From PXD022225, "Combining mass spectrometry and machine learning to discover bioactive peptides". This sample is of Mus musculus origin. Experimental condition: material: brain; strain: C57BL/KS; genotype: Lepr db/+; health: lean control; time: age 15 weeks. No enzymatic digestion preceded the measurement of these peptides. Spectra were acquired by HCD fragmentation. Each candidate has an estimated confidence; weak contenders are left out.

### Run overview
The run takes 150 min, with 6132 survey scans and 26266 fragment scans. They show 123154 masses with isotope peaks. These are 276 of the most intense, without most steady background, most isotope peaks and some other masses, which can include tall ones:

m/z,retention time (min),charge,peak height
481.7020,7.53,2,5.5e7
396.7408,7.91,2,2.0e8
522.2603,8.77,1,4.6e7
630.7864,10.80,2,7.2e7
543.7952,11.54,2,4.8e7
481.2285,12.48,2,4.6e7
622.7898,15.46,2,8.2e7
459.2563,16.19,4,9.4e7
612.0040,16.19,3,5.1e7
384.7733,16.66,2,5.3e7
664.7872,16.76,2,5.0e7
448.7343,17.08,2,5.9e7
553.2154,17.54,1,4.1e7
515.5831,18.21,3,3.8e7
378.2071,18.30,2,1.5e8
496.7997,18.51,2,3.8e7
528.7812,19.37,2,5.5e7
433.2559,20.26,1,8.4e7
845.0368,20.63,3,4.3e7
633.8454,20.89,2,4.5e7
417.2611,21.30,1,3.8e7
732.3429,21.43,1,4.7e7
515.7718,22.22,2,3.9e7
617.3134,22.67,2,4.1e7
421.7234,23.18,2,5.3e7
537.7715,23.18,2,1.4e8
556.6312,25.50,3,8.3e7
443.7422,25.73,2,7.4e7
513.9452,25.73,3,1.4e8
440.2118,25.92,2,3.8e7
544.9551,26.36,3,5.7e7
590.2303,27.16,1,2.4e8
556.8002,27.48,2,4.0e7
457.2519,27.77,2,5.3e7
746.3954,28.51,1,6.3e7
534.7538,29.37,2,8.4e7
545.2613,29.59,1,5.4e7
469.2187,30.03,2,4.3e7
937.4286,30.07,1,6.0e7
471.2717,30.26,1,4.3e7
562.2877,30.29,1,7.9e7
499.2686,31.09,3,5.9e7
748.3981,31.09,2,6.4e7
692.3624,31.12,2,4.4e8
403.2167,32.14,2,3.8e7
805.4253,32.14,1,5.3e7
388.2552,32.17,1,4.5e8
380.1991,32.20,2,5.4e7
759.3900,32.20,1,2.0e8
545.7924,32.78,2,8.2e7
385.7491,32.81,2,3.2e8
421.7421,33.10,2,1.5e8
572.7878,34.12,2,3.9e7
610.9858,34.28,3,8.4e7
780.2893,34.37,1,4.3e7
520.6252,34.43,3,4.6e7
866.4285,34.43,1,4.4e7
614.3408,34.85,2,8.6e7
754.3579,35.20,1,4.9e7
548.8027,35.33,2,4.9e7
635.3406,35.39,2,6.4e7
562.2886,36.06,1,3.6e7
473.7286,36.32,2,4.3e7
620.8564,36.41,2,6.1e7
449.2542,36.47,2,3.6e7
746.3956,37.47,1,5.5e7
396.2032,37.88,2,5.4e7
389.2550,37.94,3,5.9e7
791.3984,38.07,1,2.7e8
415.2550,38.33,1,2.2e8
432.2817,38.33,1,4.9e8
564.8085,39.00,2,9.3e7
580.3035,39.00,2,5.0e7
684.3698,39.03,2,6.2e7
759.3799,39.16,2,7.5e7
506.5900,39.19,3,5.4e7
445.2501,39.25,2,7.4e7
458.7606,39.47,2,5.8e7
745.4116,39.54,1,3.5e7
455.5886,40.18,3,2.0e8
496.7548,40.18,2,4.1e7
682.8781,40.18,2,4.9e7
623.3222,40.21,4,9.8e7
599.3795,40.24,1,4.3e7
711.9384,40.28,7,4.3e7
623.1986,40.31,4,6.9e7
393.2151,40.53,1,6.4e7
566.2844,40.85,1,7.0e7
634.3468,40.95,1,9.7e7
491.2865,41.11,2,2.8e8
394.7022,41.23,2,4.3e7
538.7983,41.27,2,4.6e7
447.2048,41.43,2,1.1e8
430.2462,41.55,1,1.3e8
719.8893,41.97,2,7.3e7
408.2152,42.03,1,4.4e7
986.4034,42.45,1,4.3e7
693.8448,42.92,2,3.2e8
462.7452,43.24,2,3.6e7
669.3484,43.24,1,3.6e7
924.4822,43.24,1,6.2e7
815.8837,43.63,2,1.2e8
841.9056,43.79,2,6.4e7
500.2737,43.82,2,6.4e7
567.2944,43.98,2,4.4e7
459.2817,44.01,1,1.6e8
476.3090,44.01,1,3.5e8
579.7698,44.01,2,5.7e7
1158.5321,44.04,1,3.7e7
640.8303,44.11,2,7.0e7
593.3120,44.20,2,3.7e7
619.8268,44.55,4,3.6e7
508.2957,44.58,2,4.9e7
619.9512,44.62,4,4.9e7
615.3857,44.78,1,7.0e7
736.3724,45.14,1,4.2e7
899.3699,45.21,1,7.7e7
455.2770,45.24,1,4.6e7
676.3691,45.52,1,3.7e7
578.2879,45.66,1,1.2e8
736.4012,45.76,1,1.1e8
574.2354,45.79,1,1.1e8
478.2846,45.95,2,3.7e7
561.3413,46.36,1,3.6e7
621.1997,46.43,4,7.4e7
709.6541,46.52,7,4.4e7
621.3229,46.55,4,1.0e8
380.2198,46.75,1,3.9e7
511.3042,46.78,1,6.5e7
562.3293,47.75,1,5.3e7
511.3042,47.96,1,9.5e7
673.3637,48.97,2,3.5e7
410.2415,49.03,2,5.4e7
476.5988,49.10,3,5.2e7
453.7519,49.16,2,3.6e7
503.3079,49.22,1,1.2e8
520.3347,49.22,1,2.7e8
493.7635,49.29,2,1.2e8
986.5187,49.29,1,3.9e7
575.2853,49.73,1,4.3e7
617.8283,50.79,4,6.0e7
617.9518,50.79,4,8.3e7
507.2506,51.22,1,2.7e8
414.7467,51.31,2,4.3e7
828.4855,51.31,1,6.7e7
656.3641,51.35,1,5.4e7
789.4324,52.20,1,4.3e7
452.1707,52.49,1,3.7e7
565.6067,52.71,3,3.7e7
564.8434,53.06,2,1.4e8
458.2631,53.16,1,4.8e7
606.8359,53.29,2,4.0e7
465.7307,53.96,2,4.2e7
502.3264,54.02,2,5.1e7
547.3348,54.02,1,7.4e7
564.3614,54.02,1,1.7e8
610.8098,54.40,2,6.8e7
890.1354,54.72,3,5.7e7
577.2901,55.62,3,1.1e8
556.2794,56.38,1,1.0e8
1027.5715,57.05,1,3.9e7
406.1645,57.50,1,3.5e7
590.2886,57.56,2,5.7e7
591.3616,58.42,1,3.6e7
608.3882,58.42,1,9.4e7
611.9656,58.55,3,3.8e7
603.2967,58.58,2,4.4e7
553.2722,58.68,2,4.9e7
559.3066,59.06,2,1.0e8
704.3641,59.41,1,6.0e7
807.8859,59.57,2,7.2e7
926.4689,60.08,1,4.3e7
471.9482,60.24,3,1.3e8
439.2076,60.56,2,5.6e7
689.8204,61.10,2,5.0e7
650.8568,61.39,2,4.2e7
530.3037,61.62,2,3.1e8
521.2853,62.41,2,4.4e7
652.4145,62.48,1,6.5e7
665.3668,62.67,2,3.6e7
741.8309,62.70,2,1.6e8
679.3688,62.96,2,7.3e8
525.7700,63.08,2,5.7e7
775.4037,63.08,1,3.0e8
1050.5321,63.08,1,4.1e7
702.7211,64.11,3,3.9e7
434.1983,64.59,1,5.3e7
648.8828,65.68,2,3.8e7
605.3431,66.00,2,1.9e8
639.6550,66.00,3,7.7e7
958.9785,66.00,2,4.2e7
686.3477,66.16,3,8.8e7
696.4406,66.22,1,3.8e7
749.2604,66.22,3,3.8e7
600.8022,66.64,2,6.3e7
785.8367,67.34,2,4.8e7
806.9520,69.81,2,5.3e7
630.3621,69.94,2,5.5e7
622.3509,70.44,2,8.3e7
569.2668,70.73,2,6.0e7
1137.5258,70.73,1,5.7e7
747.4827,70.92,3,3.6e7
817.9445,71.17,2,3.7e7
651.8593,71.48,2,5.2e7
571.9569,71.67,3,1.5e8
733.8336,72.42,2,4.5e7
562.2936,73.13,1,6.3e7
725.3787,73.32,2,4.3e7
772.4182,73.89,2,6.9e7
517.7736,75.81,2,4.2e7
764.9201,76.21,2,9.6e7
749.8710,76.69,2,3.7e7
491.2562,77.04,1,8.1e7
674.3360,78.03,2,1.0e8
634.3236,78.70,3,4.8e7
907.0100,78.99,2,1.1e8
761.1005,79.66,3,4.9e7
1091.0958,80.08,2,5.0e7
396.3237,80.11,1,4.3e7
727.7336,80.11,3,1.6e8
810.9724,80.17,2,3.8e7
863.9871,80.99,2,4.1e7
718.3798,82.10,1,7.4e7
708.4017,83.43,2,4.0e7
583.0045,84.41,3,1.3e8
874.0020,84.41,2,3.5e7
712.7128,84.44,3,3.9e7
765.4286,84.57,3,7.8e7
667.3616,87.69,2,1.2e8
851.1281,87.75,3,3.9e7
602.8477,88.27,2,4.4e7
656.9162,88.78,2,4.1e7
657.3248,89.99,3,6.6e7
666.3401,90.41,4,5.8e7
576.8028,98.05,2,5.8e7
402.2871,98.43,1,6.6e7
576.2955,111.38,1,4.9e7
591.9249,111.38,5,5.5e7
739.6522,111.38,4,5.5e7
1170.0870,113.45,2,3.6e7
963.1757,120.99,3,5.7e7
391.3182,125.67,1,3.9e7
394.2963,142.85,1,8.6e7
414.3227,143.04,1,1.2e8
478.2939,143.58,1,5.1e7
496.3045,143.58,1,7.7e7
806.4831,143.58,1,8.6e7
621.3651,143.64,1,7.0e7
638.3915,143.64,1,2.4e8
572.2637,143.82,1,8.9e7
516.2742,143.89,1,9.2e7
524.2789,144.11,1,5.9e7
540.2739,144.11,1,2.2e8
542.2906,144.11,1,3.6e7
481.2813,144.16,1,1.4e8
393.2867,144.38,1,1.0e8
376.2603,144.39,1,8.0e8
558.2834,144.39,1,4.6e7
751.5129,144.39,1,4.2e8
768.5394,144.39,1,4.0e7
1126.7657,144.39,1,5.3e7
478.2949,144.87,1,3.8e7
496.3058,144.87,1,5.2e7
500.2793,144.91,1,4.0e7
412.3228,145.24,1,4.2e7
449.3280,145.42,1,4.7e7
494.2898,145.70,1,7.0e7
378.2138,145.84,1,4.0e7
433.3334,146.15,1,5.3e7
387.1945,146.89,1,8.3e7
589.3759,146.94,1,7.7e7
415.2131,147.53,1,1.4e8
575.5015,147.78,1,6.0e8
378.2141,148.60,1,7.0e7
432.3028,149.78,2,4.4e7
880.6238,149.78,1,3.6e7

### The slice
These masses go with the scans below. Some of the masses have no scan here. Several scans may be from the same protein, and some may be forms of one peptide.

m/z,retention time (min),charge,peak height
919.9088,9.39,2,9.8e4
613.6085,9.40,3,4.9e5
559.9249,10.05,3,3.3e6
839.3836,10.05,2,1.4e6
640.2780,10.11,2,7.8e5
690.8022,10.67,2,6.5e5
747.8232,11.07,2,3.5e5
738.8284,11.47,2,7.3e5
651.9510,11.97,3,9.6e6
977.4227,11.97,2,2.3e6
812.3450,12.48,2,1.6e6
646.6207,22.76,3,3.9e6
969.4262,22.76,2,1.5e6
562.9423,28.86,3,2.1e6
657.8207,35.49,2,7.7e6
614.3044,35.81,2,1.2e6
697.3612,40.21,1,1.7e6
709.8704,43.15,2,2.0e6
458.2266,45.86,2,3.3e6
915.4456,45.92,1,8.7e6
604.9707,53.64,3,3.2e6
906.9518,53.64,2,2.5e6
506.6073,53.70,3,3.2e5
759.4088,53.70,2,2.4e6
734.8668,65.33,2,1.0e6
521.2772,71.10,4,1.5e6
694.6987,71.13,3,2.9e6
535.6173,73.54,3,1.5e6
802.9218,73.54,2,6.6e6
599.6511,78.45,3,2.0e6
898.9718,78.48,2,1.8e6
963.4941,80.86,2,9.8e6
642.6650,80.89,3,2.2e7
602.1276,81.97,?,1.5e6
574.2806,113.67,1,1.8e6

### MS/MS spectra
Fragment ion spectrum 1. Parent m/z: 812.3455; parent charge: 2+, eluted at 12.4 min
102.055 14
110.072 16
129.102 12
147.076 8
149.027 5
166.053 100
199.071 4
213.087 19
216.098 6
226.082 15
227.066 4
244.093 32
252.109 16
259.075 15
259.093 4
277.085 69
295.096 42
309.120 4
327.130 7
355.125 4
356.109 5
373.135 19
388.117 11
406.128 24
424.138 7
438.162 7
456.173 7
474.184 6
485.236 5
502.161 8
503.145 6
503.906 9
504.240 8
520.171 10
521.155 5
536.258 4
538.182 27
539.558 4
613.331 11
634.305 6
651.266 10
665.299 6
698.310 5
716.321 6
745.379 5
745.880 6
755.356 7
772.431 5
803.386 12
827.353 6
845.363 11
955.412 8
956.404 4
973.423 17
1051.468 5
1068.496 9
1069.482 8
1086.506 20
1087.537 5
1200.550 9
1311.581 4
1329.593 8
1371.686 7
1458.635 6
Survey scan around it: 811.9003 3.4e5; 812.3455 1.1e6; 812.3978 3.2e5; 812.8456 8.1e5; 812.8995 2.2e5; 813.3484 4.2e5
Peak labels:
- 166.053: y1
- 295.096: y2
- 424.138: y3
- 538.182: y4
- 651.266: y5
- 244.093: b2
- 474.184: b4
- 716.321: b6
- 845.363: b7
- 973.423: b8
- 1086.506: b9
- 1200.550: b10
- 1329.593: b11
- 665.299: b11++
- 1458.635: b12
- 277.085: y2-H2O
- 406.128: y3-H2O
- 520.171: y4-H2O
- 521.155: y4-NH3
- 226.082: b2-H2O
- 227.066: b2-NH3
- 327.130: b3-H2O
- 456.173: b4-H2O
- 698.310: b6-H2O
- 827.353: b7-H2O
- 955.412: b8-H2O
- 956.404: b8-NH3
- 1068.496: b9-H2O
- 1069.482: b9-NH3
- 1311.581: b11-H2O
- 102.055: a1
- 216.098: a2
- 259.093: internal EE
- 355.125: internal NEE-H2O
- 373.135: internal NEE
- 485.236: internal NEQI
Shortlist:
1. ENTEKNEQINEEM(ox) [probable]
2. ENETKNEQINEEM(ox) [unlikely]
The order of two neighbouring residues is in doubt.
Protein: Secretogranin-2 (Scg2, Q03517)
Probable second peptide in the scan: HNGQVAEDAVSRPKD (2+, m/z 811.90): b2 252.109, b5 536.258, y7 772.431, y10 1087.537, y13 1371.686

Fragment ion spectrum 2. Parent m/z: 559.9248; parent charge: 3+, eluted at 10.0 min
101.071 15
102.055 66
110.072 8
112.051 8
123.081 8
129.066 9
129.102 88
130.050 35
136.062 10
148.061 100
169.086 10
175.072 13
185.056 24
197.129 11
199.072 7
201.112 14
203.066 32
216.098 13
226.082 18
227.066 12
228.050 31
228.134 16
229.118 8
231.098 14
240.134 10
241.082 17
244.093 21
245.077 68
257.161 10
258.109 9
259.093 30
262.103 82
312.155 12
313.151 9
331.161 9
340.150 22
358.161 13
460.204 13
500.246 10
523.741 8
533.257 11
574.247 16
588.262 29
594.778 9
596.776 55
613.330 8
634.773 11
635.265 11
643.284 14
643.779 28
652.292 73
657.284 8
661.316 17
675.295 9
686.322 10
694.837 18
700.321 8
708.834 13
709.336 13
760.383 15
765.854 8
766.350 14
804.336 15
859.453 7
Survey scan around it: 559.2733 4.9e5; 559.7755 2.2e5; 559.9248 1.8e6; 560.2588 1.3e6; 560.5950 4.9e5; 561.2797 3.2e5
Peak labels:
- 148.061: y1
- 262.103: y2
- 203.066: b2
- 331.161: b3
- 460.204: b4
- 574.247: b5
- 675.295: b6
- 804.336: b7
- 523.741: b9++
- 588.262: b10++
- 652.292: b11++
- 708.834: b12++
- 765.854: b13++
- 130.050: y1-H2O
- 244.093: y2-H2O
- 245.077: y2-NH3
- 358.161: y3-NH3
- 185.056: b2-H2O
- 313.151: b3-H2O
- 657.284: b6-H2O
- 643.284: b11-H2O++
- 643.779: b11-NH3++
- 700.321: b12-NH3++
- 175.072: a2
- 216.098: internal NT
- 228.134: internal IN
- 231.098: internal TE
- 258.109: internal EQ
- 500.246: internal KNEQ
- 101.071: immonium Q
- 102.055: immonium E
- 709.336: b12++ iso1
- 766.350: b13++ iso1
Shortlist:
1. DSKENTEKNEQINE [confident]
Protein: Secretogranin-2 (Scg2, Q03517)

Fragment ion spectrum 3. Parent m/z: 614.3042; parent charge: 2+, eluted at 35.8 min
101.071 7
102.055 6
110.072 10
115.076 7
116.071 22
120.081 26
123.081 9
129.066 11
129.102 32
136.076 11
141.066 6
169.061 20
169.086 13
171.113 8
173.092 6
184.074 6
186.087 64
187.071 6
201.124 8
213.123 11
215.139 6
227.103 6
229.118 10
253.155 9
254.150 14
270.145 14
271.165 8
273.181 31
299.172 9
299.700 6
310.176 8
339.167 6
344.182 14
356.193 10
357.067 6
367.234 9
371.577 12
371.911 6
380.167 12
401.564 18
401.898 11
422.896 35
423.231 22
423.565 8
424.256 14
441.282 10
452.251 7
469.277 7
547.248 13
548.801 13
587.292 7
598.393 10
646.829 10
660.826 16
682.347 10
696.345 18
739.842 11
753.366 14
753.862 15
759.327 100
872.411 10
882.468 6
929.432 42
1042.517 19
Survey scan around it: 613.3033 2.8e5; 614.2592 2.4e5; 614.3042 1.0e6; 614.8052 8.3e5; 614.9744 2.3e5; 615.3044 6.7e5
Peak labels:
- 547.248: y4
- 759.327: y6
- 380.167: y6++
- 872.411: y7
- 929.432: y8
- 1042.517: y9
- 186.087: b2
- 299.172: b3
- 356.193: b4
- 469.277: b5
- 169.061: b2-NH3
- 339.167: b4-NH3
- 452.251: b5-NH3
- 441.282: a5
- 101.071: immonium Q
- 102.055: immonium E
Shortlist:
1. GQLGLPDEENR [confident]
Protein: Secretogranin-2 (Scg2, Q03517)

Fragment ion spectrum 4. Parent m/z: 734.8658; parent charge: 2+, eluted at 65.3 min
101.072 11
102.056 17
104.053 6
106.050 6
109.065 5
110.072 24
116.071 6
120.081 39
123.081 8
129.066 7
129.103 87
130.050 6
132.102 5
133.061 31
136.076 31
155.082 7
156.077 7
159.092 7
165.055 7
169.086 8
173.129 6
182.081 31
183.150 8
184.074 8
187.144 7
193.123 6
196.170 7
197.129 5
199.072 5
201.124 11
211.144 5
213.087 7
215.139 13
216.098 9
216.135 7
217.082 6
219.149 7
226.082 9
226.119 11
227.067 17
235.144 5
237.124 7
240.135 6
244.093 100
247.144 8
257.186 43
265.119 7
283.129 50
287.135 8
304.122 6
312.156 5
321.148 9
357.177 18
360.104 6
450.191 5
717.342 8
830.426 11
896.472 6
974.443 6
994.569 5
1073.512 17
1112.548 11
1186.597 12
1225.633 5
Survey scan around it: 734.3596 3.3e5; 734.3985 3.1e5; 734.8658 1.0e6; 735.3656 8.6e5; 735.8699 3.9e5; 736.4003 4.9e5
Peak labels:
- 182.081: y1
- 283.129: y2
- 896.472: y8
- 1112.548: y10
- 1225.633: y11
- 244.093: b2
- 357.177: b3
- 974.443: b9
- 1073.512: b10
- 1186.597: b11
- 265.119: y2-H2O
- 226.082: b2-H2O
- 227.067: b2-NH3
- 216.098: a2
- 101.072: immonium Q
- 102.056: immonium E
- 136.076: immonium Y
Shortlist:
1. DQLSEDASKVITY [confident]
Protein: Secretogranin-2 (Scg2, Q03517)

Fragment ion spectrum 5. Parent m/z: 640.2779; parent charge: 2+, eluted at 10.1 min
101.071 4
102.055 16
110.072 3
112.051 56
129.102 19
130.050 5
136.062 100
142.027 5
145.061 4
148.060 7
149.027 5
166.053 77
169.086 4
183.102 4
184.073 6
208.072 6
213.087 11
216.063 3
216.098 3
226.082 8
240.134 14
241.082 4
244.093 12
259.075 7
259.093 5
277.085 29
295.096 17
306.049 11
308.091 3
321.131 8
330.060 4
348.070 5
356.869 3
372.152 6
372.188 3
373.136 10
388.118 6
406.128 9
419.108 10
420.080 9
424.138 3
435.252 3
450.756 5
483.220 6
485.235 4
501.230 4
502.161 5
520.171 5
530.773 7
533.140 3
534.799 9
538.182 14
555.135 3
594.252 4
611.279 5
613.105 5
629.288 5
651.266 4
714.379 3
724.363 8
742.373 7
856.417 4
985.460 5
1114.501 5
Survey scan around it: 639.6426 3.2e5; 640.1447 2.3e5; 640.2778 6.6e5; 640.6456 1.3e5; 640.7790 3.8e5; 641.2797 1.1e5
Against scan 1, the neutral mass is about 344.14 Da lighter. Shared peaks include that scan's y1, y2, y3, y4 and y5. Shifted by that mass: that scan's b6 to 372.188 (b3 here), b7 to 501.230 (b4 here), b8 to 629.288 (b5 here), b9 to 742.373 (b6 here), b10 to 856.417 (b7 here).
Peak labels:
- 166.053: y1
- 295.096: y2
- 424.138: y3
- 538.182: y4
- 651.266: y5
- 372.188: b3
- 501.230: b4
- 629.288: b5
- 742.373: b6
- 856.417: b7
- 985.460: b8
- 1114.501: b9
- 277.085: y2-H2O
- 406.128: y3-H2O
- 520.171: y4-H2O
- 240.134: b2-H2O
- 483.220: b4-H2O
- 611.279: b5-H2O
- 724.363: b6-H2O
- 102.055: a1
- 714.379: a6
- 372.152: internal NEQ
- 373.136: internal NEE
- 485.235: internal NEQI
- 101.071: immonium Q
Shortlist:
1. EKNEQINEEM(ox) [confident]
Protein: Secretogranin-2 (Scg2, Q03517)

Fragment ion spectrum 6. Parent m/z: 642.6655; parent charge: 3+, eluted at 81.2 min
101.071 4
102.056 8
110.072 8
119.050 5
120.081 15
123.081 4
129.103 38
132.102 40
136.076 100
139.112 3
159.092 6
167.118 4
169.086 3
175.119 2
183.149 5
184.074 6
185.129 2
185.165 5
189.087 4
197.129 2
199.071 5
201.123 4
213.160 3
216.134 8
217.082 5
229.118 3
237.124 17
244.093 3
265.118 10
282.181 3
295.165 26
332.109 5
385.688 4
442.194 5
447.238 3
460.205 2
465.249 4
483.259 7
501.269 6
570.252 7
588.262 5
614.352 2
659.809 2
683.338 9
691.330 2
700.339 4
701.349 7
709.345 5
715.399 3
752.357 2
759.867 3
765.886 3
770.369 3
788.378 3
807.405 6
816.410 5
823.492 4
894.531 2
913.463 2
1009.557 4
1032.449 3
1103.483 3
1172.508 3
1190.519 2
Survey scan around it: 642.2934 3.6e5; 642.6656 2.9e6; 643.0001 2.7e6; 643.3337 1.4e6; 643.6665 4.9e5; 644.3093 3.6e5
Peak labels:
- 132.102: y1
- 295.165: y2
- 823.492: y7
- 894.531: y8
- 1009.557: y9
- 217.082: b2
- 460.205: b4
- 588.262: b5
- 701.349: b6
- 788.378: b7
- 1032.449: b9
- 1103.483: b10
- 1190.519: b11
- 659.809: b12++
- 709.345: b13++
- 765.886: b14++
- 816.410: b15++
- 199.071: b2-H2O
- 442.194: b4-H2O
- 570.252: b5-H2O
- 683.338: b6-H2O
- 770.369: b7-H2O
- 385.688: b7-H2O++
- 1172.508: b11-H2O
- 700.339: b13-H2O++
- 807.405: b15-H2O++
- 102.056: a1
- 189.087: a2
- 185.165: internal VI-CO
- 201.123: internal LS
- 213.160: internal VI
- 216.134: internal SK
- 237.124: internal TY-CO
- 244.093: internal DQ
- 265.118: internal TY
- 332.109: internal SED
- 101.071: immonium Q
- 136.076: immonium Y
Shortlist:
1. ESKDQLSEDASKVITYL [confident]
Protein: Secretogranin-2 (Scg2, Q03517)

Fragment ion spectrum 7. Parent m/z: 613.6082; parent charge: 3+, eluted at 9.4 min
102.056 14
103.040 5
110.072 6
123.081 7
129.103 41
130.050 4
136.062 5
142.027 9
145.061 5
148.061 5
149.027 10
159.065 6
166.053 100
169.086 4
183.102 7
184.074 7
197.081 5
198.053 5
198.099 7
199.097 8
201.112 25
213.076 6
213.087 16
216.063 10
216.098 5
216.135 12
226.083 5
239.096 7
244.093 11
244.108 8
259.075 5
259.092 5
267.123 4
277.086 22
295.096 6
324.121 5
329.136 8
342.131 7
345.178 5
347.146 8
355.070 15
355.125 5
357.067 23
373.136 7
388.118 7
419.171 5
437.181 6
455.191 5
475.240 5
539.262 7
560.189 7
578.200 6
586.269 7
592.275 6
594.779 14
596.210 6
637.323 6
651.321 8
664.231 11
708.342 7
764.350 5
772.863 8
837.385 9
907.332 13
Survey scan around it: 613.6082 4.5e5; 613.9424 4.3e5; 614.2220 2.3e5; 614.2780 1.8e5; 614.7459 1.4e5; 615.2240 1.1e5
Against scan 1, the neutral mass is about 215.13 Da heavier. Recurring here: scan 1's y1 and y2. Moved by the same mass, divided by the ion's charge: that scan's b11++ to 772.863 (b13++ here).
Peak labels:
- 166.053: y1
- 295.096: y2
- 216.135: b2
- 345.178: b3
- 594.779: b10++
- 651.321: b11++
- 708.342: b12++
- 772.863: b13++
- 837.385: b14++
- 277.086: y2-H2O
- 586.269: b10-NH3++
- 764.350: b13-NH3++
- 592.275: prec-CH4SO+++
- 355.125: internal NEE-H2O
- 373.136: internal NEE
- 102.056: immonium E
Shortlist:
1. SKENTEKNEQINEEM(ox) [confident]
Protein: Secretogranin-2 (Scg2, Q03517)

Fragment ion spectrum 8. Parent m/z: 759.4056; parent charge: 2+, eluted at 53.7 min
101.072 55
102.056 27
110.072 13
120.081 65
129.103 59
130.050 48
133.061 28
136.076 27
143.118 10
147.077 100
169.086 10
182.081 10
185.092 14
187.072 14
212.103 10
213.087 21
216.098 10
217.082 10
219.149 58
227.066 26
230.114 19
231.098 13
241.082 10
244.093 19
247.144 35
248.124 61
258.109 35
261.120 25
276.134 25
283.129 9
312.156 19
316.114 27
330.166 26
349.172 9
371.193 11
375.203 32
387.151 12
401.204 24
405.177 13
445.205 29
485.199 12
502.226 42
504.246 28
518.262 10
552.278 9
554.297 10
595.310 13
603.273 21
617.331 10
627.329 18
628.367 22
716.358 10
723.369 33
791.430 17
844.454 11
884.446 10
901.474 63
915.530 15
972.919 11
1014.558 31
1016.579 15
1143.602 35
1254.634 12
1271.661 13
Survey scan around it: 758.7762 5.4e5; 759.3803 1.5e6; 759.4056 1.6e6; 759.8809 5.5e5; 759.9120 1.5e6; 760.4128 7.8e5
Peak labels:
- 147.077: y1
- 261.120: y2
- 445.205: y4
- 502.226: y5
- 603.273: y6
- 716.358: y7
- 844.454: y8
- 901.474: y9
- 1014.558: y10
- 1143.602: y11
- 1271.661: y12
- 247.144: b2
- 375.203: b3
- 504.246: b4
- 617.331: b5
- 915.530: b8
- 1016.579: b9
- 130.050: y1-NH3
- 244.093: y2-NH3
- 485.199: y5-NH3
- 884.446: y9-NH3
- 1254.634: y12-NH3
- 627.329: y12-H2O++
- 219.149: a2
- 185.092: internal PS
- 230.114: internal QE-CO
- 258.109: internal QE
- 276.134: internal FQ
- 371.193: internal QEL
- 405.177: internal FQE
- 518.262: internal FQEL
- 101.072: immonium Q
- 102.056: immonium E
- 120.081: immonium F
Shortlist:
1. VFQELGKLTGPSNQ [confident]
Protein: Secretogranin-2 (Scg2, Q03517)

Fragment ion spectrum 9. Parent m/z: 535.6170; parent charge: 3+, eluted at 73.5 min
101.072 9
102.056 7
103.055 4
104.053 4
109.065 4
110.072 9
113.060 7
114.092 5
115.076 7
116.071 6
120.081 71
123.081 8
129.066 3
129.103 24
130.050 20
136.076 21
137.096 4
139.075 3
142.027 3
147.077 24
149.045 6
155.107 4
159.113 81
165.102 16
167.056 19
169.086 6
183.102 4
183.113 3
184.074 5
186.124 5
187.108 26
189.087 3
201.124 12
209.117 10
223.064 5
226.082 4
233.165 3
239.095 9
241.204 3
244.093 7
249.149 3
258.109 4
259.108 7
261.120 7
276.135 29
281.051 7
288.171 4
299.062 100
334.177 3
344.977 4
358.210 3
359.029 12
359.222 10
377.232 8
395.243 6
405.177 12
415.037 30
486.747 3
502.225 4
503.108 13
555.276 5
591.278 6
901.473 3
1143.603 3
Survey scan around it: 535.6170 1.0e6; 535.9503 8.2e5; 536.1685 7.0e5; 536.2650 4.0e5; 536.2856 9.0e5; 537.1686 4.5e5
Compared with scan 8, this peptide measures about 87.03 Da heavier. Shared peaks include scan 8's y1, y2, y5, y9 and y11. Shifted by that mass: that scan's b2 to 334.177 (b3 here), b4 to 591.278 (b5 here).
Peak labels:
- 147.077: y1
- 261.120: y2
- 502.225: y5
- 901.473: y9
- 1143.603: y11
- 187.108: b2
- 334.177: b3
- 591.278: b5
- 129.066: y1-H2O
- 130.050: y1-NH3
- 244.093: y2-NH3
- 159.113: a2
- 405.177: internal FQE
- 101.072: immonium Q
- 102.056: immonium E
- 120.081: immonium F
Shortlist:
1. SVFQELGKLTGPSNQ [confident]
Protein: Secretogranin-2 (Scg2, Q03517)

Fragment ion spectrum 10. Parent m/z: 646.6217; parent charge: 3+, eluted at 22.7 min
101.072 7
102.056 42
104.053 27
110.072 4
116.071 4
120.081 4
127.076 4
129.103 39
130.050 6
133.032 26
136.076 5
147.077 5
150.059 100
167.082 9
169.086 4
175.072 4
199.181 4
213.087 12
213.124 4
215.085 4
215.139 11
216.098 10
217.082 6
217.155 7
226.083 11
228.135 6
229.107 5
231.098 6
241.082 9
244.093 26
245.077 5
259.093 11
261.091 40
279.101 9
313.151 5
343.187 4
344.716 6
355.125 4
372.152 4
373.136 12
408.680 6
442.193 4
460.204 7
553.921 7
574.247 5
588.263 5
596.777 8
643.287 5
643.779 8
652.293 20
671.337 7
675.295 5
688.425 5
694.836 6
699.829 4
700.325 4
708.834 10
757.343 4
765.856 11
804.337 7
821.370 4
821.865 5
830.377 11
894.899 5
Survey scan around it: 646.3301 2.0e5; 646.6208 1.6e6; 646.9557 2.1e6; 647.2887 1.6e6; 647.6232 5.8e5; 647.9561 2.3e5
Compared with scan 2, the neutral mass is about 260.09 Da heavier. Shared peaks include that scan's b4, b5, b6, b7, b10++, b11++, b12++ and b13++.
Peak labels:
- 150.059: y1
- 279.101: y2
- 460.204: b4
- 574.247: b5
- 675.295: b6
- 804.337: b7
- 588.263: b10++
- 652.293: b11++
- 708.834: b12++
- 765.856: b13++
- 830.377: b14++
- 894.899: b15++
- 261.091: y2-H2O
- 313.151: b3-H2O
- 442.193: b4-H2O
- 643.287: b11-H2O++
- 643.779: b11-NH3++
- 699.829: b12-H2O++
- 700.325: b12-NH3++
- 757.343: b13-NH3++
- 821.370: b14-H2O++
- 821.865: b14-NH3++
- 175.072: a2
- 213.087: internal TE-H2O
- 216.098: internal NT
- 226.083: internal EN-H2O
- 228.135: internal IN
- 231.098: internal TE
- 241.082: internal EE-H2O
- 244.093: internal EN
- 259.093: internal EE
- 355.125: internal NEE-H2O
- 372.152: internal NEQ
- 373.136: internal NEE
- 101.072: immonium Q
- 102.056: immonium E
- 104.053: immonium M
Shortlist:
1. DSKENTEKNEQINEEM [confident]
Protein: Secretogranin-2 (Scg2, Q03517)

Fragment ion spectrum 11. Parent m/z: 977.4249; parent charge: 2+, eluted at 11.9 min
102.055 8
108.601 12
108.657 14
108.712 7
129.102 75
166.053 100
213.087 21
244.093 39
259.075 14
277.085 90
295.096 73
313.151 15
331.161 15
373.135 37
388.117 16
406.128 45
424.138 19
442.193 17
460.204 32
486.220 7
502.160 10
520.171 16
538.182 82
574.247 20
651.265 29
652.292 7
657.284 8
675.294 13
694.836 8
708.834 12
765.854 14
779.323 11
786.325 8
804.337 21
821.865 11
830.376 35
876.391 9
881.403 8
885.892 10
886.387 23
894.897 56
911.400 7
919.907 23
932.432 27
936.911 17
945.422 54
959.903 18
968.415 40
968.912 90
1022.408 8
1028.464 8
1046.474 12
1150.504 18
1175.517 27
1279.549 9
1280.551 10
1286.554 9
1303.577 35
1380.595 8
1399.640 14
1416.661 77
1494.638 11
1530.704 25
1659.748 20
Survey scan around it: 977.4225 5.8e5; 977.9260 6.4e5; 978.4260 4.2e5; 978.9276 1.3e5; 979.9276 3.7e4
Compared with scan 10, this peptide measures about 15.99 Da heavier. Recurring here: scan 10's b5, b6, b7, b11++, b12++, b13++, b14++ and b15++. Shifted by that mass: scan 10's y1 to 166.053, y2 to 295.096.
Peak labels:
- 166.053: y1
- 295.096: y2
- 424.138: y3
- 538.182: y4
- 651.265: y5
- 779.323: y6
- 1022.408: y8
- 1150.504: y9
- 1279.549: y10
- 1380.595: y11
- 1494.638: y12
- 876.391: y14++
- 919.907: y15++
- 331.161: b3
- 460.204: b4
- 574.247: b5
- 675.294: b6
- 804.337: b7
- 932.432: b8
- 1046.474: b9
- 1175.517: b10
- 1303.577: b11
- 652.292: b11++
- 1416.661: b12
- 708.834: b12++
- 1530.704: b13
- 765.854: b13++
- 1659.748: b14
- 830.376: b14++
- 894.897: b15++
- 277.085: y2-H2O
- 406.128: y3-H2O
- 520.171: y4-H2O
- 911.400: y15-NH3++
- 313.151: b3-H2O
- 442.193: b4-H2O
- 657.284: b6-H2O
- 786.325: b7-H2O
- 1028.464: b9-H2O
- 1286.554: b11-NH3
- 1399.640: b12-NH3
- 821.865: b14-NH3++
- 885.892: b15-H2O++
- 886.387: b15-NH3++
- 945.422: prec-CH4SO++
- 968.415: prec-H2O++
- 968.912: prec-NH3++
- 244.093: internal EN
- 373.135: internal NEE
- 486.220: internal INEE
- 102.055: immonium E
- 1280.551: y10 iso1
Shortlist:
1. DSKENTEKNEQINEEM(ox) [confident]
Protein: Secretogranin-2 (Scg2, Q03517)

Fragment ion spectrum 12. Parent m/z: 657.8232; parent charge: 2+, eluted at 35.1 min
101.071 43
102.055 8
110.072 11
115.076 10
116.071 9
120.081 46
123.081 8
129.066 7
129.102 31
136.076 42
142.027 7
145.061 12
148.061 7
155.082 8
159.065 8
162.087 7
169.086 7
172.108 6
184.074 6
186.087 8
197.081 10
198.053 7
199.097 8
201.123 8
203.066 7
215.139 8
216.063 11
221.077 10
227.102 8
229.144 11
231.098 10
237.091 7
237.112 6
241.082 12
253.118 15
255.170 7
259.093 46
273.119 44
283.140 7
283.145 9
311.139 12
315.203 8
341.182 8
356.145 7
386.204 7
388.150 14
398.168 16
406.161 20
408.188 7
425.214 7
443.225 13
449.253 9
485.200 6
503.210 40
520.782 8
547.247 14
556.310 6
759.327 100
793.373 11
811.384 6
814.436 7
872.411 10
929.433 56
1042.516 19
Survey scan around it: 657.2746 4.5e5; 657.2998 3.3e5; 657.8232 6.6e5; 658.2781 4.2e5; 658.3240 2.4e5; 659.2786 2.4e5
Compared with scan 3, the neutral mass is about 87.04 Da heavier. The peaks in common include scan 3's y4, y6, y7, y8 and y9. Shifted by that mass: that scan's b2 to 273.119 (b3 here), b3 to 386.204 (b4 here), b4 to 443.225 (b5 here), b5 to 556.310 (b6 here).
Peak labels:
- 547.247: y4
- 759.327: y6
- 872.411: y7
- 929.433: y8
- 1042.516: y9
- 145.061: b2
- 273.119: b3
- 386.204: b4
- 443.225: b5
- 556.310: b6
- 425.214: b5-H2O
- 101.071: immonium Q
- 102.055: immonium E
Shortlist:
1. SGQLGLPDEENR [confident]
Protein: Secretogranin-2 (Scg2, Q03517)

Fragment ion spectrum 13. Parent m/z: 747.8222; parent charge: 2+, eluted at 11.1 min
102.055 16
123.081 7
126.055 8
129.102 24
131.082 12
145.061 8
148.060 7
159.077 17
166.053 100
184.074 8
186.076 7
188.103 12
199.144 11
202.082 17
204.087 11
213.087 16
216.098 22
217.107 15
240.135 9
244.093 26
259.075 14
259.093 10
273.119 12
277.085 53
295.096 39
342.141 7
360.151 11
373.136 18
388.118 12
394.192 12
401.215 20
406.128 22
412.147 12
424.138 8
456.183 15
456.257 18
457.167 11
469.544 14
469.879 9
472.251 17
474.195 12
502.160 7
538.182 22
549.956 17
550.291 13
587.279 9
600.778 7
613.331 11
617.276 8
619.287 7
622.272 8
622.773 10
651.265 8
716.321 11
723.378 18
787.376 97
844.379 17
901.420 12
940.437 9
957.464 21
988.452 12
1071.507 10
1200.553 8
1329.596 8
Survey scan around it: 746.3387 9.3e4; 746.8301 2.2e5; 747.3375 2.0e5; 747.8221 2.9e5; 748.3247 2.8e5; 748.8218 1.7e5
Compared with scan 1, the neutral mass is about 129.05 Da lighter. The peaks in common include that scan's y1, y2, y3, y4 and y5. Moved by the same mass: scan 1's b6 to 587.279 (b5 here), b7 to 716.321 (b6 here), b8 to 844.379 (b7 here), b9 to 957.464 (b8 here), b10 to 1071.507 (b9 here).
Peak labels:
- 166.053: y1
- 295.096: y2
- 424.138: y3
- 538.182: y4
- 651.265: y5
- 216.098: b2
- 587.279: b5
- 716.321: b6
- 844.379: b7
- 957.464: b8
- 1071.507: b9
- 1200.553: b10
- 600.778: b10++
- 1329.596: b11
- 277.085: y2-H2O
- 406.128: y3-H2O
- 940.437: b8-NH3
- 188.103: a2
- 373.136: internal NEE
- 102.055: immonium E
Shortlist:
1. NTEKNEQINEEM(ox) [confident]
Protein: Secretogranin-2 (Scg2, Q03517)

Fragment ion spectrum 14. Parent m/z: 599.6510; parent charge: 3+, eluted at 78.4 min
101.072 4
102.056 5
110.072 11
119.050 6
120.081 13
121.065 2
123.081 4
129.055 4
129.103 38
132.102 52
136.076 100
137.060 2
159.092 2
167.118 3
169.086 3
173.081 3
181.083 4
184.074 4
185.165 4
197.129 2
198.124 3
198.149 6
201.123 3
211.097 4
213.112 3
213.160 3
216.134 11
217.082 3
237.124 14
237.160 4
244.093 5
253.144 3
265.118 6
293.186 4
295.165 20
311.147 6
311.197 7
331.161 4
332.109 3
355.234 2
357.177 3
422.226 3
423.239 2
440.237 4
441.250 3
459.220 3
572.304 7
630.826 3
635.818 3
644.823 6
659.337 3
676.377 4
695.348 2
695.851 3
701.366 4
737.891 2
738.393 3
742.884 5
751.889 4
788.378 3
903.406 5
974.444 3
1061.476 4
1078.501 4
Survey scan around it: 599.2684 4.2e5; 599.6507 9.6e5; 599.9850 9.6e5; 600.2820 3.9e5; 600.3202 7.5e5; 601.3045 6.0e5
Relative to scan 6, the neutral mass is about 129.04 Da lighter. The peaks in common include scan 6's y1 and y2. Shifted by that mass: scan 6's b4 to 331.161 (b3 here), b5 to 459.220 (b4 here), b6 to 572.304 (b5 here), b7 to 659.337 (b6 here), b9 to 903.406 (b8 here).
Peak labels:
- 132.102: y1
- 295.165: y2
- 216.134: b2
- 331.161: b3
- 459.220: b4
- 572.304: b5
- 659.337: b6
- 788.378: b7
- 903.406: b8
- 974.444: b9
- 1061.476: b10
- 644.823: b12++
- 701.366: b13++
- 751.889: b14++
- 198.124: b2-H2O
- 635.818: b12-H2O++
- 742.884: b14-H2O++
- 185.165: internal VI-CO
- 201.123: internal LS
- 213.160: internal VI
- 217.082: internal SE
- 237.124: internal TY-CO
- 244.093: internal DQ
- 265.118: internal TY
- 332.109: internal SED
- 357.177: internal DQL
- 101.072: immonium Q
- 102.056: immonium E
- 136.076: immonium Y
Shortlist:
1. SKDQLSEDASKVITYL [confident]
Protein: Secretogranin-2 (Scg2, Q03517)

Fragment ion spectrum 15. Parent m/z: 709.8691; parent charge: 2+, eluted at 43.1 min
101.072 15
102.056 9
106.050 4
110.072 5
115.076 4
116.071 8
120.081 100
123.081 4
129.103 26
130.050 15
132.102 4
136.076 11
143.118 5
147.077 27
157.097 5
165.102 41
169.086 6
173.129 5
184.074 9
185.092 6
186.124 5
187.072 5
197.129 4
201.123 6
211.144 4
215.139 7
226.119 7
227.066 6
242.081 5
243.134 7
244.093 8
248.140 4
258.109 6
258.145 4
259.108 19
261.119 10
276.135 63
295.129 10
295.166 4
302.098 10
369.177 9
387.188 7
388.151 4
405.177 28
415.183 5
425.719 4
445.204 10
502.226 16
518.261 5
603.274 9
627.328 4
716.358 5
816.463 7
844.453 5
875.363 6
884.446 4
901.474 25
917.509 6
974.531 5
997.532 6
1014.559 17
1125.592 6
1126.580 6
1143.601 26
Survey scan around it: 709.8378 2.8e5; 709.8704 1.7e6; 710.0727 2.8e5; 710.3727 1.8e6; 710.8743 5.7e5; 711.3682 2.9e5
Against scan 8, this peptide measures about 99.07 Da lighter. The peaks in common include that scan's y4, y5, y6, y7, y8, y9, y10 and y11. Shifted by that mass: scan 8's b3 to 276.135 (b2 here), b4 to 405.177 (b3 here), b5 to 518.261 (b4 here), b8 to 816.463 (b7 here), b9 to 917.509 (b8 here).
Peak labels:
- 147.077: y1
- 261.119: y2
- 445.204: y4
- 502.226: y5
- 603.274: y6
- 716.358: y7
- 844.453: y8
- 901.474: y9
- 1014.559: y10
- 1143.601: y11
- 276.135: b2
- 405.177: b3
- 518.261: b4
- 816.463: b7
- 917.509: b8
- 974.531: b9
- 130.050: y1-NH3
- 244.093: y2-NH3
- 884.446: y9-NH3
- 997.532: y10-NH3
- 1125.592: y11-H2O
- 1126.580: y11-NH3
- 627.328: y12-H2O++
- 259.108: b2-NH3
- 388.151: b3-NH3
- 248.140: a2
- 157.097: internal PS-CO
- 185.092: internal PS
- 186.124: internal GK
- 197.129: internal LT-H2O
- 215.139: internal LT
- 243.134: internal EL
- 258.109: internal QE
- 101.072: immonium Q
- 102.056: immonium E
- 120.081: immonium F
Shortlist:
1. FQELGKLTGPSNQ [confident]
Protein: Secretogranin-2 (Scg2, Q03517)

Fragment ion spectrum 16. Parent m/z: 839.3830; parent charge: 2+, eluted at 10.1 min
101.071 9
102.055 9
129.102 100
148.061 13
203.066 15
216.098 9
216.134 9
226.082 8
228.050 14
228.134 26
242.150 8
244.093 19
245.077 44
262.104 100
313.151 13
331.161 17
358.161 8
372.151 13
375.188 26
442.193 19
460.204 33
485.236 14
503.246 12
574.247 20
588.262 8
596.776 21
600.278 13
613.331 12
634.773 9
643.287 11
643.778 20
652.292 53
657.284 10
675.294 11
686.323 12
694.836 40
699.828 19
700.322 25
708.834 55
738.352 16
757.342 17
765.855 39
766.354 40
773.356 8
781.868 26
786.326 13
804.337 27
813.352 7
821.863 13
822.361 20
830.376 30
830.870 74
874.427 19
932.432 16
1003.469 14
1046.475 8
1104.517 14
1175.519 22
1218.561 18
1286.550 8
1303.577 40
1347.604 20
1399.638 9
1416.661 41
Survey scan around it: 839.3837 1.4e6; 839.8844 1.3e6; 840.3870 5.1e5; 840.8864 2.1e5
Same neutral mass as scan 2, at another charge and at about the same time. The peaks in common include scan 2's b6, b7, b10++, b11++, b12++, b13++, y1 and y2.
Peak labels:
- 148.061: y1
- 262.104: y2
- 375.188: y3
- 503.246: y4
- 874.427: y7
- 1003.469: y8
- 1104.517: y9
- 1218.561: y10
- 1347.604: y11
- 738.352: y12++
- 781.868: y13++
- 203.066: b2
- 331.161: b3
- 460.204: b4
- 574.247: b5
- 675.294: b6
- 804.337: b7
- 932.432: b8
- 1046.475: b9
- 1175.519: b10
- 588.262: b10++
- 1303.577: b11
- 652.292: b11++
- 1416.661: b12
- 708.834: b12++
- 765.855: b13++
- 244.093: y2-H2O
- 245.077: y2-NH3
- 358.161: y3-NH3
- 485.236: y4-H2O
- 773.356: y13-NH3++
- 313.151: b3-H2O
- 442.193: b4-H2O
- 657.284: b6-H2O
- 786.326: b7-H2O
- 1286.550: b11-NH3
- 643.287: b11-H2O++
- 643.778: b11-NH3++
- 1399.638: b12-NH3
- 699.828: b12-H2O++
- 700.322: b12-NH3++
- 757.342: b13-NH3++
- 830.376: prec-H2O++
- 830.870: prec-NH3++
- 216.098: internal NT
- 216.134: internal SK
- 228.134: internal IN
- 242.150: internal QI
- 372.151: internal NEQ
- 101.071: immonium Q
- 102.055: immonium E
- 766.354: b13++ iso1
Shortlist:
1. DSKENTEKNEQINE [confident]
Protein: Secretogranin-2 (Scg2, Q03517)

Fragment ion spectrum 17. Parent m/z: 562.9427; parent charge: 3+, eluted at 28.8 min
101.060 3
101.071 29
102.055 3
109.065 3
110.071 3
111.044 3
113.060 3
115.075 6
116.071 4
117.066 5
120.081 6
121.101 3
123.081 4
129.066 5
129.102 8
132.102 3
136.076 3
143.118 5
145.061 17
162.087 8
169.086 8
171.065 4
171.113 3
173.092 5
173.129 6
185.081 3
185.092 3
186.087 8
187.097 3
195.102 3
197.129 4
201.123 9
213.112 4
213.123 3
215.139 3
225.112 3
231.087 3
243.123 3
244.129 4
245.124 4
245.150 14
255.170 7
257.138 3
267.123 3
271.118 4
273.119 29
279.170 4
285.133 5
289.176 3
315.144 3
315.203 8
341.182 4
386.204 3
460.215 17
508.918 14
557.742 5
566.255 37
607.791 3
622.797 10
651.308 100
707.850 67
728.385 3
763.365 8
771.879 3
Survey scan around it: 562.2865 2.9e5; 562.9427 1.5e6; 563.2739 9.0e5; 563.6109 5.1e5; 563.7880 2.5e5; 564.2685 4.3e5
Compared with scan 12, this peptide measures about 372.17 Da heavier. Shared peaks include scan 12's b2, b3 and b4.
Peak labels:
- 460.215: y7++
- 566.255: y9++
- 622.797: y10++
- 651.308: y11++
- 707.850: y12++
- 771.879: y13++
- 145.061: b2
- 273.119: b3
- 386.204: b4
- 187.097: y3-H2O++
- 557.742: y9-NH3++
- 763.365: y13-NH3++
- 117.066: a2
- 245.124: a3
- 143.118: internal LG-CO
- 171.113: internal LG
- 186.087: internal GQ
- 101.071: immonium Q
- 102.055: immonium E
Shortlist:
1. SGQLGLPDEENRRES [probable]
Protein: Secretogranin-2 (Scg2, Q03517)

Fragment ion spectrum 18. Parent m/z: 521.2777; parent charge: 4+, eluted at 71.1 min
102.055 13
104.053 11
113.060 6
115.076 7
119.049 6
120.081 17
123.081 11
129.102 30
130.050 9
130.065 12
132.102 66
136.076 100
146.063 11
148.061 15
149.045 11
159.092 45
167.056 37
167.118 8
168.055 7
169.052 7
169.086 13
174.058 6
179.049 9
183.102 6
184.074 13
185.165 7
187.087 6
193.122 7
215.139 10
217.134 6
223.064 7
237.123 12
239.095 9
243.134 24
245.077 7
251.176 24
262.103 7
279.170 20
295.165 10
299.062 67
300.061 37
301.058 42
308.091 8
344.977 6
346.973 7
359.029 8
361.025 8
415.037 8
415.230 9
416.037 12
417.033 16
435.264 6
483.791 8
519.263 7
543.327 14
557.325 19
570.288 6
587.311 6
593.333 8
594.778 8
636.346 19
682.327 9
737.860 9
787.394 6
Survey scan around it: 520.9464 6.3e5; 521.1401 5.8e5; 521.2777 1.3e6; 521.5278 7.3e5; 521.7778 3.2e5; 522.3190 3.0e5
Compared with scan 6, the neutral mass is about 156.11 Da heavier. The peaks in common include scan 6's y1 and y2. Shifted by that mass, divided by the ion's charge: that scan's b12++ to 737.860 (b13++ here), b13++ to 787.394 (b14++ here).
Peak labels:
- 132.102: y1
- 295.165: y2
- 594.778: b10++
- 737.860: b13++
- 787.394: b14++
- 102.055: immonium E
- 136.076: immonium Y
Shortlist:
1. RESKDQLSEDASKVITYL [probable]
Protein: Secretogranin-2 (Scg2, Q03517)

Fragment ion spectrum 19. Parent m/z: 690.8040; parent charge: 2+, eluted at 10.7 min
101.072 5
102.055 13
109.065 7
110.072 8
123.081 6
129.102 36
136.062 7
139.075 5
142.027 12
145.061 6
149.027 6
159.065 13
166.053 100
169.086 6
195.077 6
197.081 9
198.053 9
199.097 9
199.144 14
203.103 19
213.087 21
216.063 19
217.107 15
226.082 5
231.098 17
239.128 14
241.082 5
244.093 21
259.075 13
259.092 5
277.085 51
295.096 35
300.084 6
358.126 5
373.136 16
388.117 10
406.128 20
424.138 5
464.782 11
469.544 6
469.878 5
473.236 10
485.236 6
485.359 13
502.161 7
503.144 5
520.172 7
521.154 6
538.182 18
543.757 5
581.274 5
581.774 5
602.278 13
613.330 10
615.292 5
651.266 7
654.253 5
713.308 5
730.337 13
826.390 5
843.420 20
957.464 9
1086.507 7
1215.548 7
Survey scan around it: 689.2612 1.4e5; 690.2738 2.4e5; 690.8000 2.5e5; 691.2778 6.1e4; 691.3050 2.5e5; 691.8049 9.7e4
Against scan 5, this peptide measures about 101.05 Da heavier. The peaks in common include that scan's y1, y2, y3, y4 and y5. Moved by the same mass: that scan's b3 to 473.236 (b4 here), b4 to 602.278 (b5 here), b5 to 730.337 (b6 here), b6 to 843.420 (b7 here), b7 to 957.464 (b8 here).
Peak labels:
- 166.053: y1
- 295.096: y2
- 424.138: y3
- 538.182: y4
- 651.266: y5
- 231.098: b2
- 473.236: b4
- 602.278: b5
- 730.337: b6
- 843.420: b7
- 957.464: b8
- 1086.507: b9
- 543.757: b9++
- 1215.548: b10
- 277.085: y2-H2O
- 406.128: y3-H2O
- 520.172: y4-H2O
- 521.154: y4-NH3
- 213.087: b2-H2O
- 713.308: b6-NH3
- 826.390: b7-NH3
- 203.103: a2
- 226.082: internal NE-H2O
- 241.082: internal EE-H2O
- 244.093: internal NE
- 259.092: internal EE
- 373.136: internal NEE
- 485.236: internal NEQI
- 101.072: immonium Q
- 102.055: immonium E
Shortlist:
1. TEKNEQINEEM(ox) [confident]
Protein: Secretogranin-2 (Scg2, Q03517)

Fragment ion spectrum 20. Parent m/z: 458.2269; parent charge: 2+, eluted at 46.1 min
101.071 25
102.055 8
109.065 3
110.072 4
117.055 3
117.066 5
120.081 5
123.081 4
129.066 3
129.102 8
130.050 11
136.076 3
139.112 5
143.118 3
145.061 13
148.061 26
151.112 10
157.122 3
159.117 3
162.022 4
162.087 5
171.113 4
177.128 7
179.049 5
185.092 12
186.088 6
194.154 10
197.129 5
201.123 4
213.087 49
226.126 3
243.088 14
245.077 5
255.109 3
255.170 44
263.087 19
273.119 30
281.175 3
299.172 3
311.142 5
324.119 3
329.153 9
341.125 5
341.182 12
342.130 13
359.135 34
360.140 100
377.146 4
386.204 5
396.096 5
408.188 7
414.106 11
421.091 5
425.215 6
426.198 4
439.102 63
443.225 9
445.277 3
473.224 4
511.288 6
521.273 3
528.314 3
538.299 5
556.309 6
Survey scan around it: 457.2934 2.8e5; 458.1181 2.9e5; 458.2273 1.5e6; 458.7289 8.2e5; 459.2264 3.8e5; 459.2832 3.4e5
Compared with scan 12, this peptide measures about 399.19 Da lighter. Recurring here: that scan's b2, b3, b4, b5 and b6. Shifted by that mass: that scan's y4 to 148.061 (y1 here), y6 to 360.140 (y3 here), y7 to 473.224 (y4 here).
Peak labels:
- 148.061: y1
- 263.087: y2
- 360.140: y3
- 473.224: y4
- 145.061: b2
- 273.119: b3
- 386.204: b4
- 443.225: b5
- 556.309: b6
- 130.050: y1-H2O
- 245.077: y2-H2O
- 342.130: y3-H2O
- 255.109: b3-H2O
- 425.215: b5-H2O
- 426.198: b5-NH3
- 538.299: b6-H2O
- 117.066: a2
- 528.314: a6
- 299.172: internal GQL
- 101.071: immonium Q
- 102.055: immonium E
Shortlist:
1. SGQLGLPDE [confident]
Protein: Secretogranin-2 (Scg2, Q03517)

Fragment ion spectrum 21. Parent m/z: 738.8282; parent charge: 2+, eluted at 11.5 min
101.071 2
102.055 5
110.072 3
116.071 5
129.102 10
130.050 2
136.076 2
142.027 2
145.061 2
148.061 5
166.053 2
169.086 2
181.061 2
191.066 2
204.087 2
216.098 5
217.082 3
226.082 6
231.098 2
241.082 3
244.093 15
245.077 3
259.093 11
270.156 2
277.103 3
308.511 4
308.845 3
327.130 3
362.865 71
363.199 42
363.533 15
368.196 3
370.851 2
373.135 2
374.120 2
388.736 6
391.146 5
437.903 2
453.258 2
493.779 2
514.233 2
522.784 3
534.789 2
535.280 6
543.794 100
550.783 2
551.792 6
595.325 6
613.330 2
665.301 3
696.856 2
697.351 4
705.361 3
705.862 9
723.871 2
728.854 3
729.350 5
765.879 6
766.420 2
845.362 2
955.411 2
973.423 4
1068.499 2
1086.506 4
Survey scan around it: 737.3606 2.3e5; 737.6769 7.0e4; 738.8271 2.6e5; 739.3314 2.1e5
Relative to scan 1, this peptide measures about 147.03 Da lighter. Shared peaks include that scan's b2, b7, b8, b9 and b11++. Moved by the same mass: that scan's y2 to 148.061 (y1 here), y3 to 277.103 (y2 here), y4 to 391.146 (y3 here).
Peak labels:
- 148.061: y1
- 277.103: y2
- 391.146: y3
- 244.093: b2
- 845.362: b7
- 973.423: b8
- 1086.506: b9
- 665.301: b11++
- 130.050: y1-H2O
- 259.093: y2-H2O
- 373.135: y3-H2O
- 374.120: y3-NH3
- 226.082: b2-H2O
- 327.130: b3-H2O
- 955.411: b8-H2O
- 1068.499: b9-H2O
- 102.055: a1
- 216.098: a2
- 101.071: immonium Q
Shortlist:
1. ENTEKNEQINEE [confident]
Protein: Secretogranin-2 (Scg2, Q03517)

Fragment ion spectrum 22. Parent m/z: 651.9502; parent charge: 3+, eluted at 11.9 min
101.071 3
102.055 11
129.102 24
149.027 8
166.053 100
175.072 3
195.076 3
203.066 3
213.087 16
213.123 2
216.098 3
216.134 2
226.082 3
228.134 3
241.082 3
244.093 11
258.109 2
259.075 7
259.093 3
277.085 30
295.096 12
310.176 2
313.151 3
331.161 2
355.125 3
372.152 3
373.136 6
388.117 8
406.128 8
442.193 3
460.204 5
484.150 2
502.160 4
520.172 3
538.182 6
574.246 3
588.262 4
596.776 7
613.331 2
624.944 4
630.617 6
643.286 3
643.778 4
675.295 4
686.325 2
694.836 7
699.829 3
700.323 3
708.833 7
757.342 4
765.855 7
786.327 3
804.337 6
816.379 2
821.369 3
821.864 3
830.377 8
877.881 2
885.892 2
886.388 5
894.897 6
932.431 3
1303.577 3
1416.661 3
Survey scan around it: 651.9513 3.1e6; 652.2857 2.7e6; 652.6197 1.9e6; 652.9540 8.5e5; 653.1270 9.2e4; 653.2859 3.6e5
The same neutral mass as scan 11, in a different charge state and at about the same time. Recurring here: that scan's b12, b12++, b13++, b14++, b15++, y1, y2 and y4.
Peak labels:
- 166.053: y1
- 295.096: y2
- 538.182: y4
- 203.066: b2
- 331.161: b3
- 460.204: b4
- 574.246: b5
- 675.295: b6
- 804.337: b7
- 932.431: b8
- 588.262: b10++
- 1303.577: b11
- 1416.661: b12
- 708.833: b12++
- 765.855: b13++
- 830.377: b14++
- 894.897: b15++
- 277.085: y2-H2O
- 406.128: y3-H2O
- 520.172: y4-H2O
- 313.151: b3-H2O
- 442.193: b4-H2O
- 786.327: b7-H2O
- 643.286: b11-H2O++
- 643.778: b11-NH3++
- 699.829: b12-H2O++
- 700.323: b12-NH3++
- 757.342: b13-NH3++
- 821.369: b14-H2O++
- 821.864: b14-NH3++
- 885.892: b15-H2O++
- 886.388: b15-NH3++
- 175.072: a2
- 630.617: prec-CH4SO+++
- 216.098: internal NT
- 216.134: internal SK
- 226.082: internal EN-H2O
- 228.134: internal IN
- 241.082: internal EE-H2O
- 244.093: internal EN
- 258.109: internal EQ
- 259.093: internal EE
- 355.125: internal NEE-H2O
- 372.152: internal NEQ
- 373.136: internal NEE
- 101.071: immonium Q
- 102.055: immonium E
Shortlist:
1. DSKENTEKNEQINEEM(ox) [confident]
Protein: Secretogranin-2 (Scg2, Q03517)

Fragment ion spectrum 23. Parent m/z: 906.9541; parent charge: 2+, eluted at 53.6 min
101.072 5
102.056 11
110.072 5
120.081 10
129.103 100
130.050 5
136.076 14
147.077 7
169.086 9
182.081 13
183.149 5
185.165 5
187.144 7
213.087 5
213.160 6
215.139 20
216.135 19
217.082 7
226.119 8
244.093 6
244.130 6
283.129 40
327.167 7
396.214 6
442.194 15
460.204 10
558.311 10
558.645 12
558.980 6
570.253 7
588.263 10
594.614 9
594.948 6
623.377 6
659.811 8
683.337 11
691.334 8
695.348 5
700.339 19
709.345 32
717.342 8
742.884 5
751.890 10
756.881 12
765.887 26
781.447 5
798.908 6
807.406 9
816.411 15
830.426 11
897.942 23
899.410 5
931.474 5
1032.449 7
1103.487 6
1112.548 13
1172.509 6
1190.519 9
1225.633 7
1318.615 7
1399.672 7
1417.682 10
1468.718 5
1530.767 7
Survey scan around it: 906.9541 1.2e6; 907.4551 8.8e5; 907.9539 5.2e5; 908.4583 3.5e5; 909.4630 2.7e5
Relative to scan 6, the neutral mass is about 113.08 Da lighter. Shared peaks include scan 6's b5, b9, b10, b11, b12++, b13++, b14++ and b15++. Moved by the same mass: scan 6's y2 to 182.081 (y1 here), y8 to 781.447 (y7 here).
Peak labels:
- 182.081: y1
- 283.129: y2
- 396.214: y3
- 623.377: y5
- 781.447: y7
- 1112.548: y10
- 1225.633: y11
- 1468.718: y13
- 798.908: y14++
- 217.082: b2
- 460.204: b4
- 588.263: b5
- 1032.449: b9
- 1103.487: b10
- 1190.519: b11
- 1318.615: b12
- 659.811: b12++
- 1417.682: b13
- 709.345: b13++
- 1530.767: b14
- 765.887: b14++
- 816.411: b15++
- 327.167: b3-H2O
- 442.194: b4-H2O
- 570.253: b5-H2O
- 683.337: b6-H2O
- 899.410: b8-H2O
- 1172.509: b11-H2O
- 1399.672: b13-H2O
- 700.339: b13-H2O++
- 756.881: b14-H2O++
- 807.406: b15-H2O++
- 102.056: a1
- 897.942: prec-H2O++
- 185.165: internal VI-CO
- 187.144: internal IT-CO
- 213.160: internal VI
- 215.139: internal IT
- 216.135: internal SK
- 244.093: internal DQ
- 244.130: internal KD
- 101.072: immonium Q
- 136.076: immonium Y
Shortlist:
1. ESKDQLSEDASKVITY [confident]
Protein: Secretogranin-2 (Scg2, Q03517)

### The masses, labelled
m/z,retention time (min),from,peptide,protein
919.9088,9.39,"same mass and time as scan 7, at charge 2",SKENTEKNEQINEEM(ox),Scg2
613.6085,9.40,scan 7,SKENTEKNEQINEEM(ox),Scg2
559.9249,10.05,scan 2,DSKENTEKNEQINE,Scg2
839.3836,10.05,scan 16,DSKENTEKNEQINE,Scg2
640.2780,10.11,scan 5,EKNEQINEEM(ox),Scg2
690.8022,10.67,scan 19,TEKNEQINEEM(ox),Scg2
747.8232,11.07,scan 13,NTEKNEQINEEM(ox),Scg2
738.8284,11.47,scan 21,ENTEKNEQINEE,Scg2
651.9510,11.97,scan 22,DSKENTEKNEQINEEM(ox),Scg2
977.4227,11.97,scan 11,DSKENTEKNEQINEEM(ox),Scg2
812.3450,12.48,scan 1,ENTEKNEQINEEM(ox),Scg2
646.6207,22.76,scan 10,DSKENTEKNEQINEEM,Scg2
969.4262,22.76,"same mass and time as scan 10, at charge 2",DSKENTEKNEQINEEM,Scg2
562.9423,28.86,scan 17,SGQLGLPDEENRRES,Scg2
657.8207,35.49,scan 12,SGQLGLPDEENR,Scg2
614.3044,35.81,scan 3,GQLGLPDEENR,Scg2
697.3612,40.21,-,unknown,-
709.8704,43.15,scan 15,FQELGKLTGPSNQ,Scg2
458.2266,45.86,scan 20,SGQLGLPDE,Scg2
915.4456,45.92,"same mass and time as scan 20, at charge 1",SGQLGLPDE,Scg2
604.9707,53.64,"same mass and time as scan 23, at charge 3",ESKDQLSEDASKVITY,Scg2
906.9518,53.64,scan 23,ESKDQLSEDASKVITY,Scg2
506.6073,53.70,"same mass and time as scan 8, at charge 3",VFQELGKLTGPSNQ,Scg2
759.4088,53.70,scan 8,VFQELGKLTGPSNQ,Scg2
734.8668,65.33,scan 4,DQLSEDASKVITY,Scg2
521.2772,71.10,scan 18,RESKDQLSEDASKVITYL,Scg2
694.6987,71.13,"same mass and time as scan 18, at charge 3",RESKDQLSEDASKVITYL,Scg2
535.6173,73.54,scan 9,SVFQELGKLTGPSNQ,Scg2
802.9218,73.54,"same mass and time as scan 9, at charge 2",SVFQELGKLTGPSNQ,Scg2
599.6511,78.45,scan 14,SKDQLSEDASKVITYL,Scg2
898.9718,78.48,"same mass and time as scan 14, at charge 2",SKDQLSEDASKVITYL,Scg2
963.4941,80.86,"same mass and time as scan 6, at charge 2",ESKDQLSEDASKVITYL,Scg2
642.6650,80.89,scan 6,ESKDQLSEDASKVITYL,Scg2
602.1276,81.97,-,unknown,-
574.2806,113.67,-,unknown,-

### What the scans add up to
- Scans 1, 2, 3, 4, 5, 6, 7, 8, 9, 10, 11, 12, 13, 14, 15, 16, 17, 18, 19, 20, 21, 22 and 23: 20 peptides of Secretogranin-2 (Scg2, Q03517). These scans cover residues 202-216, 269-284 and 287-316 of its 617 residues.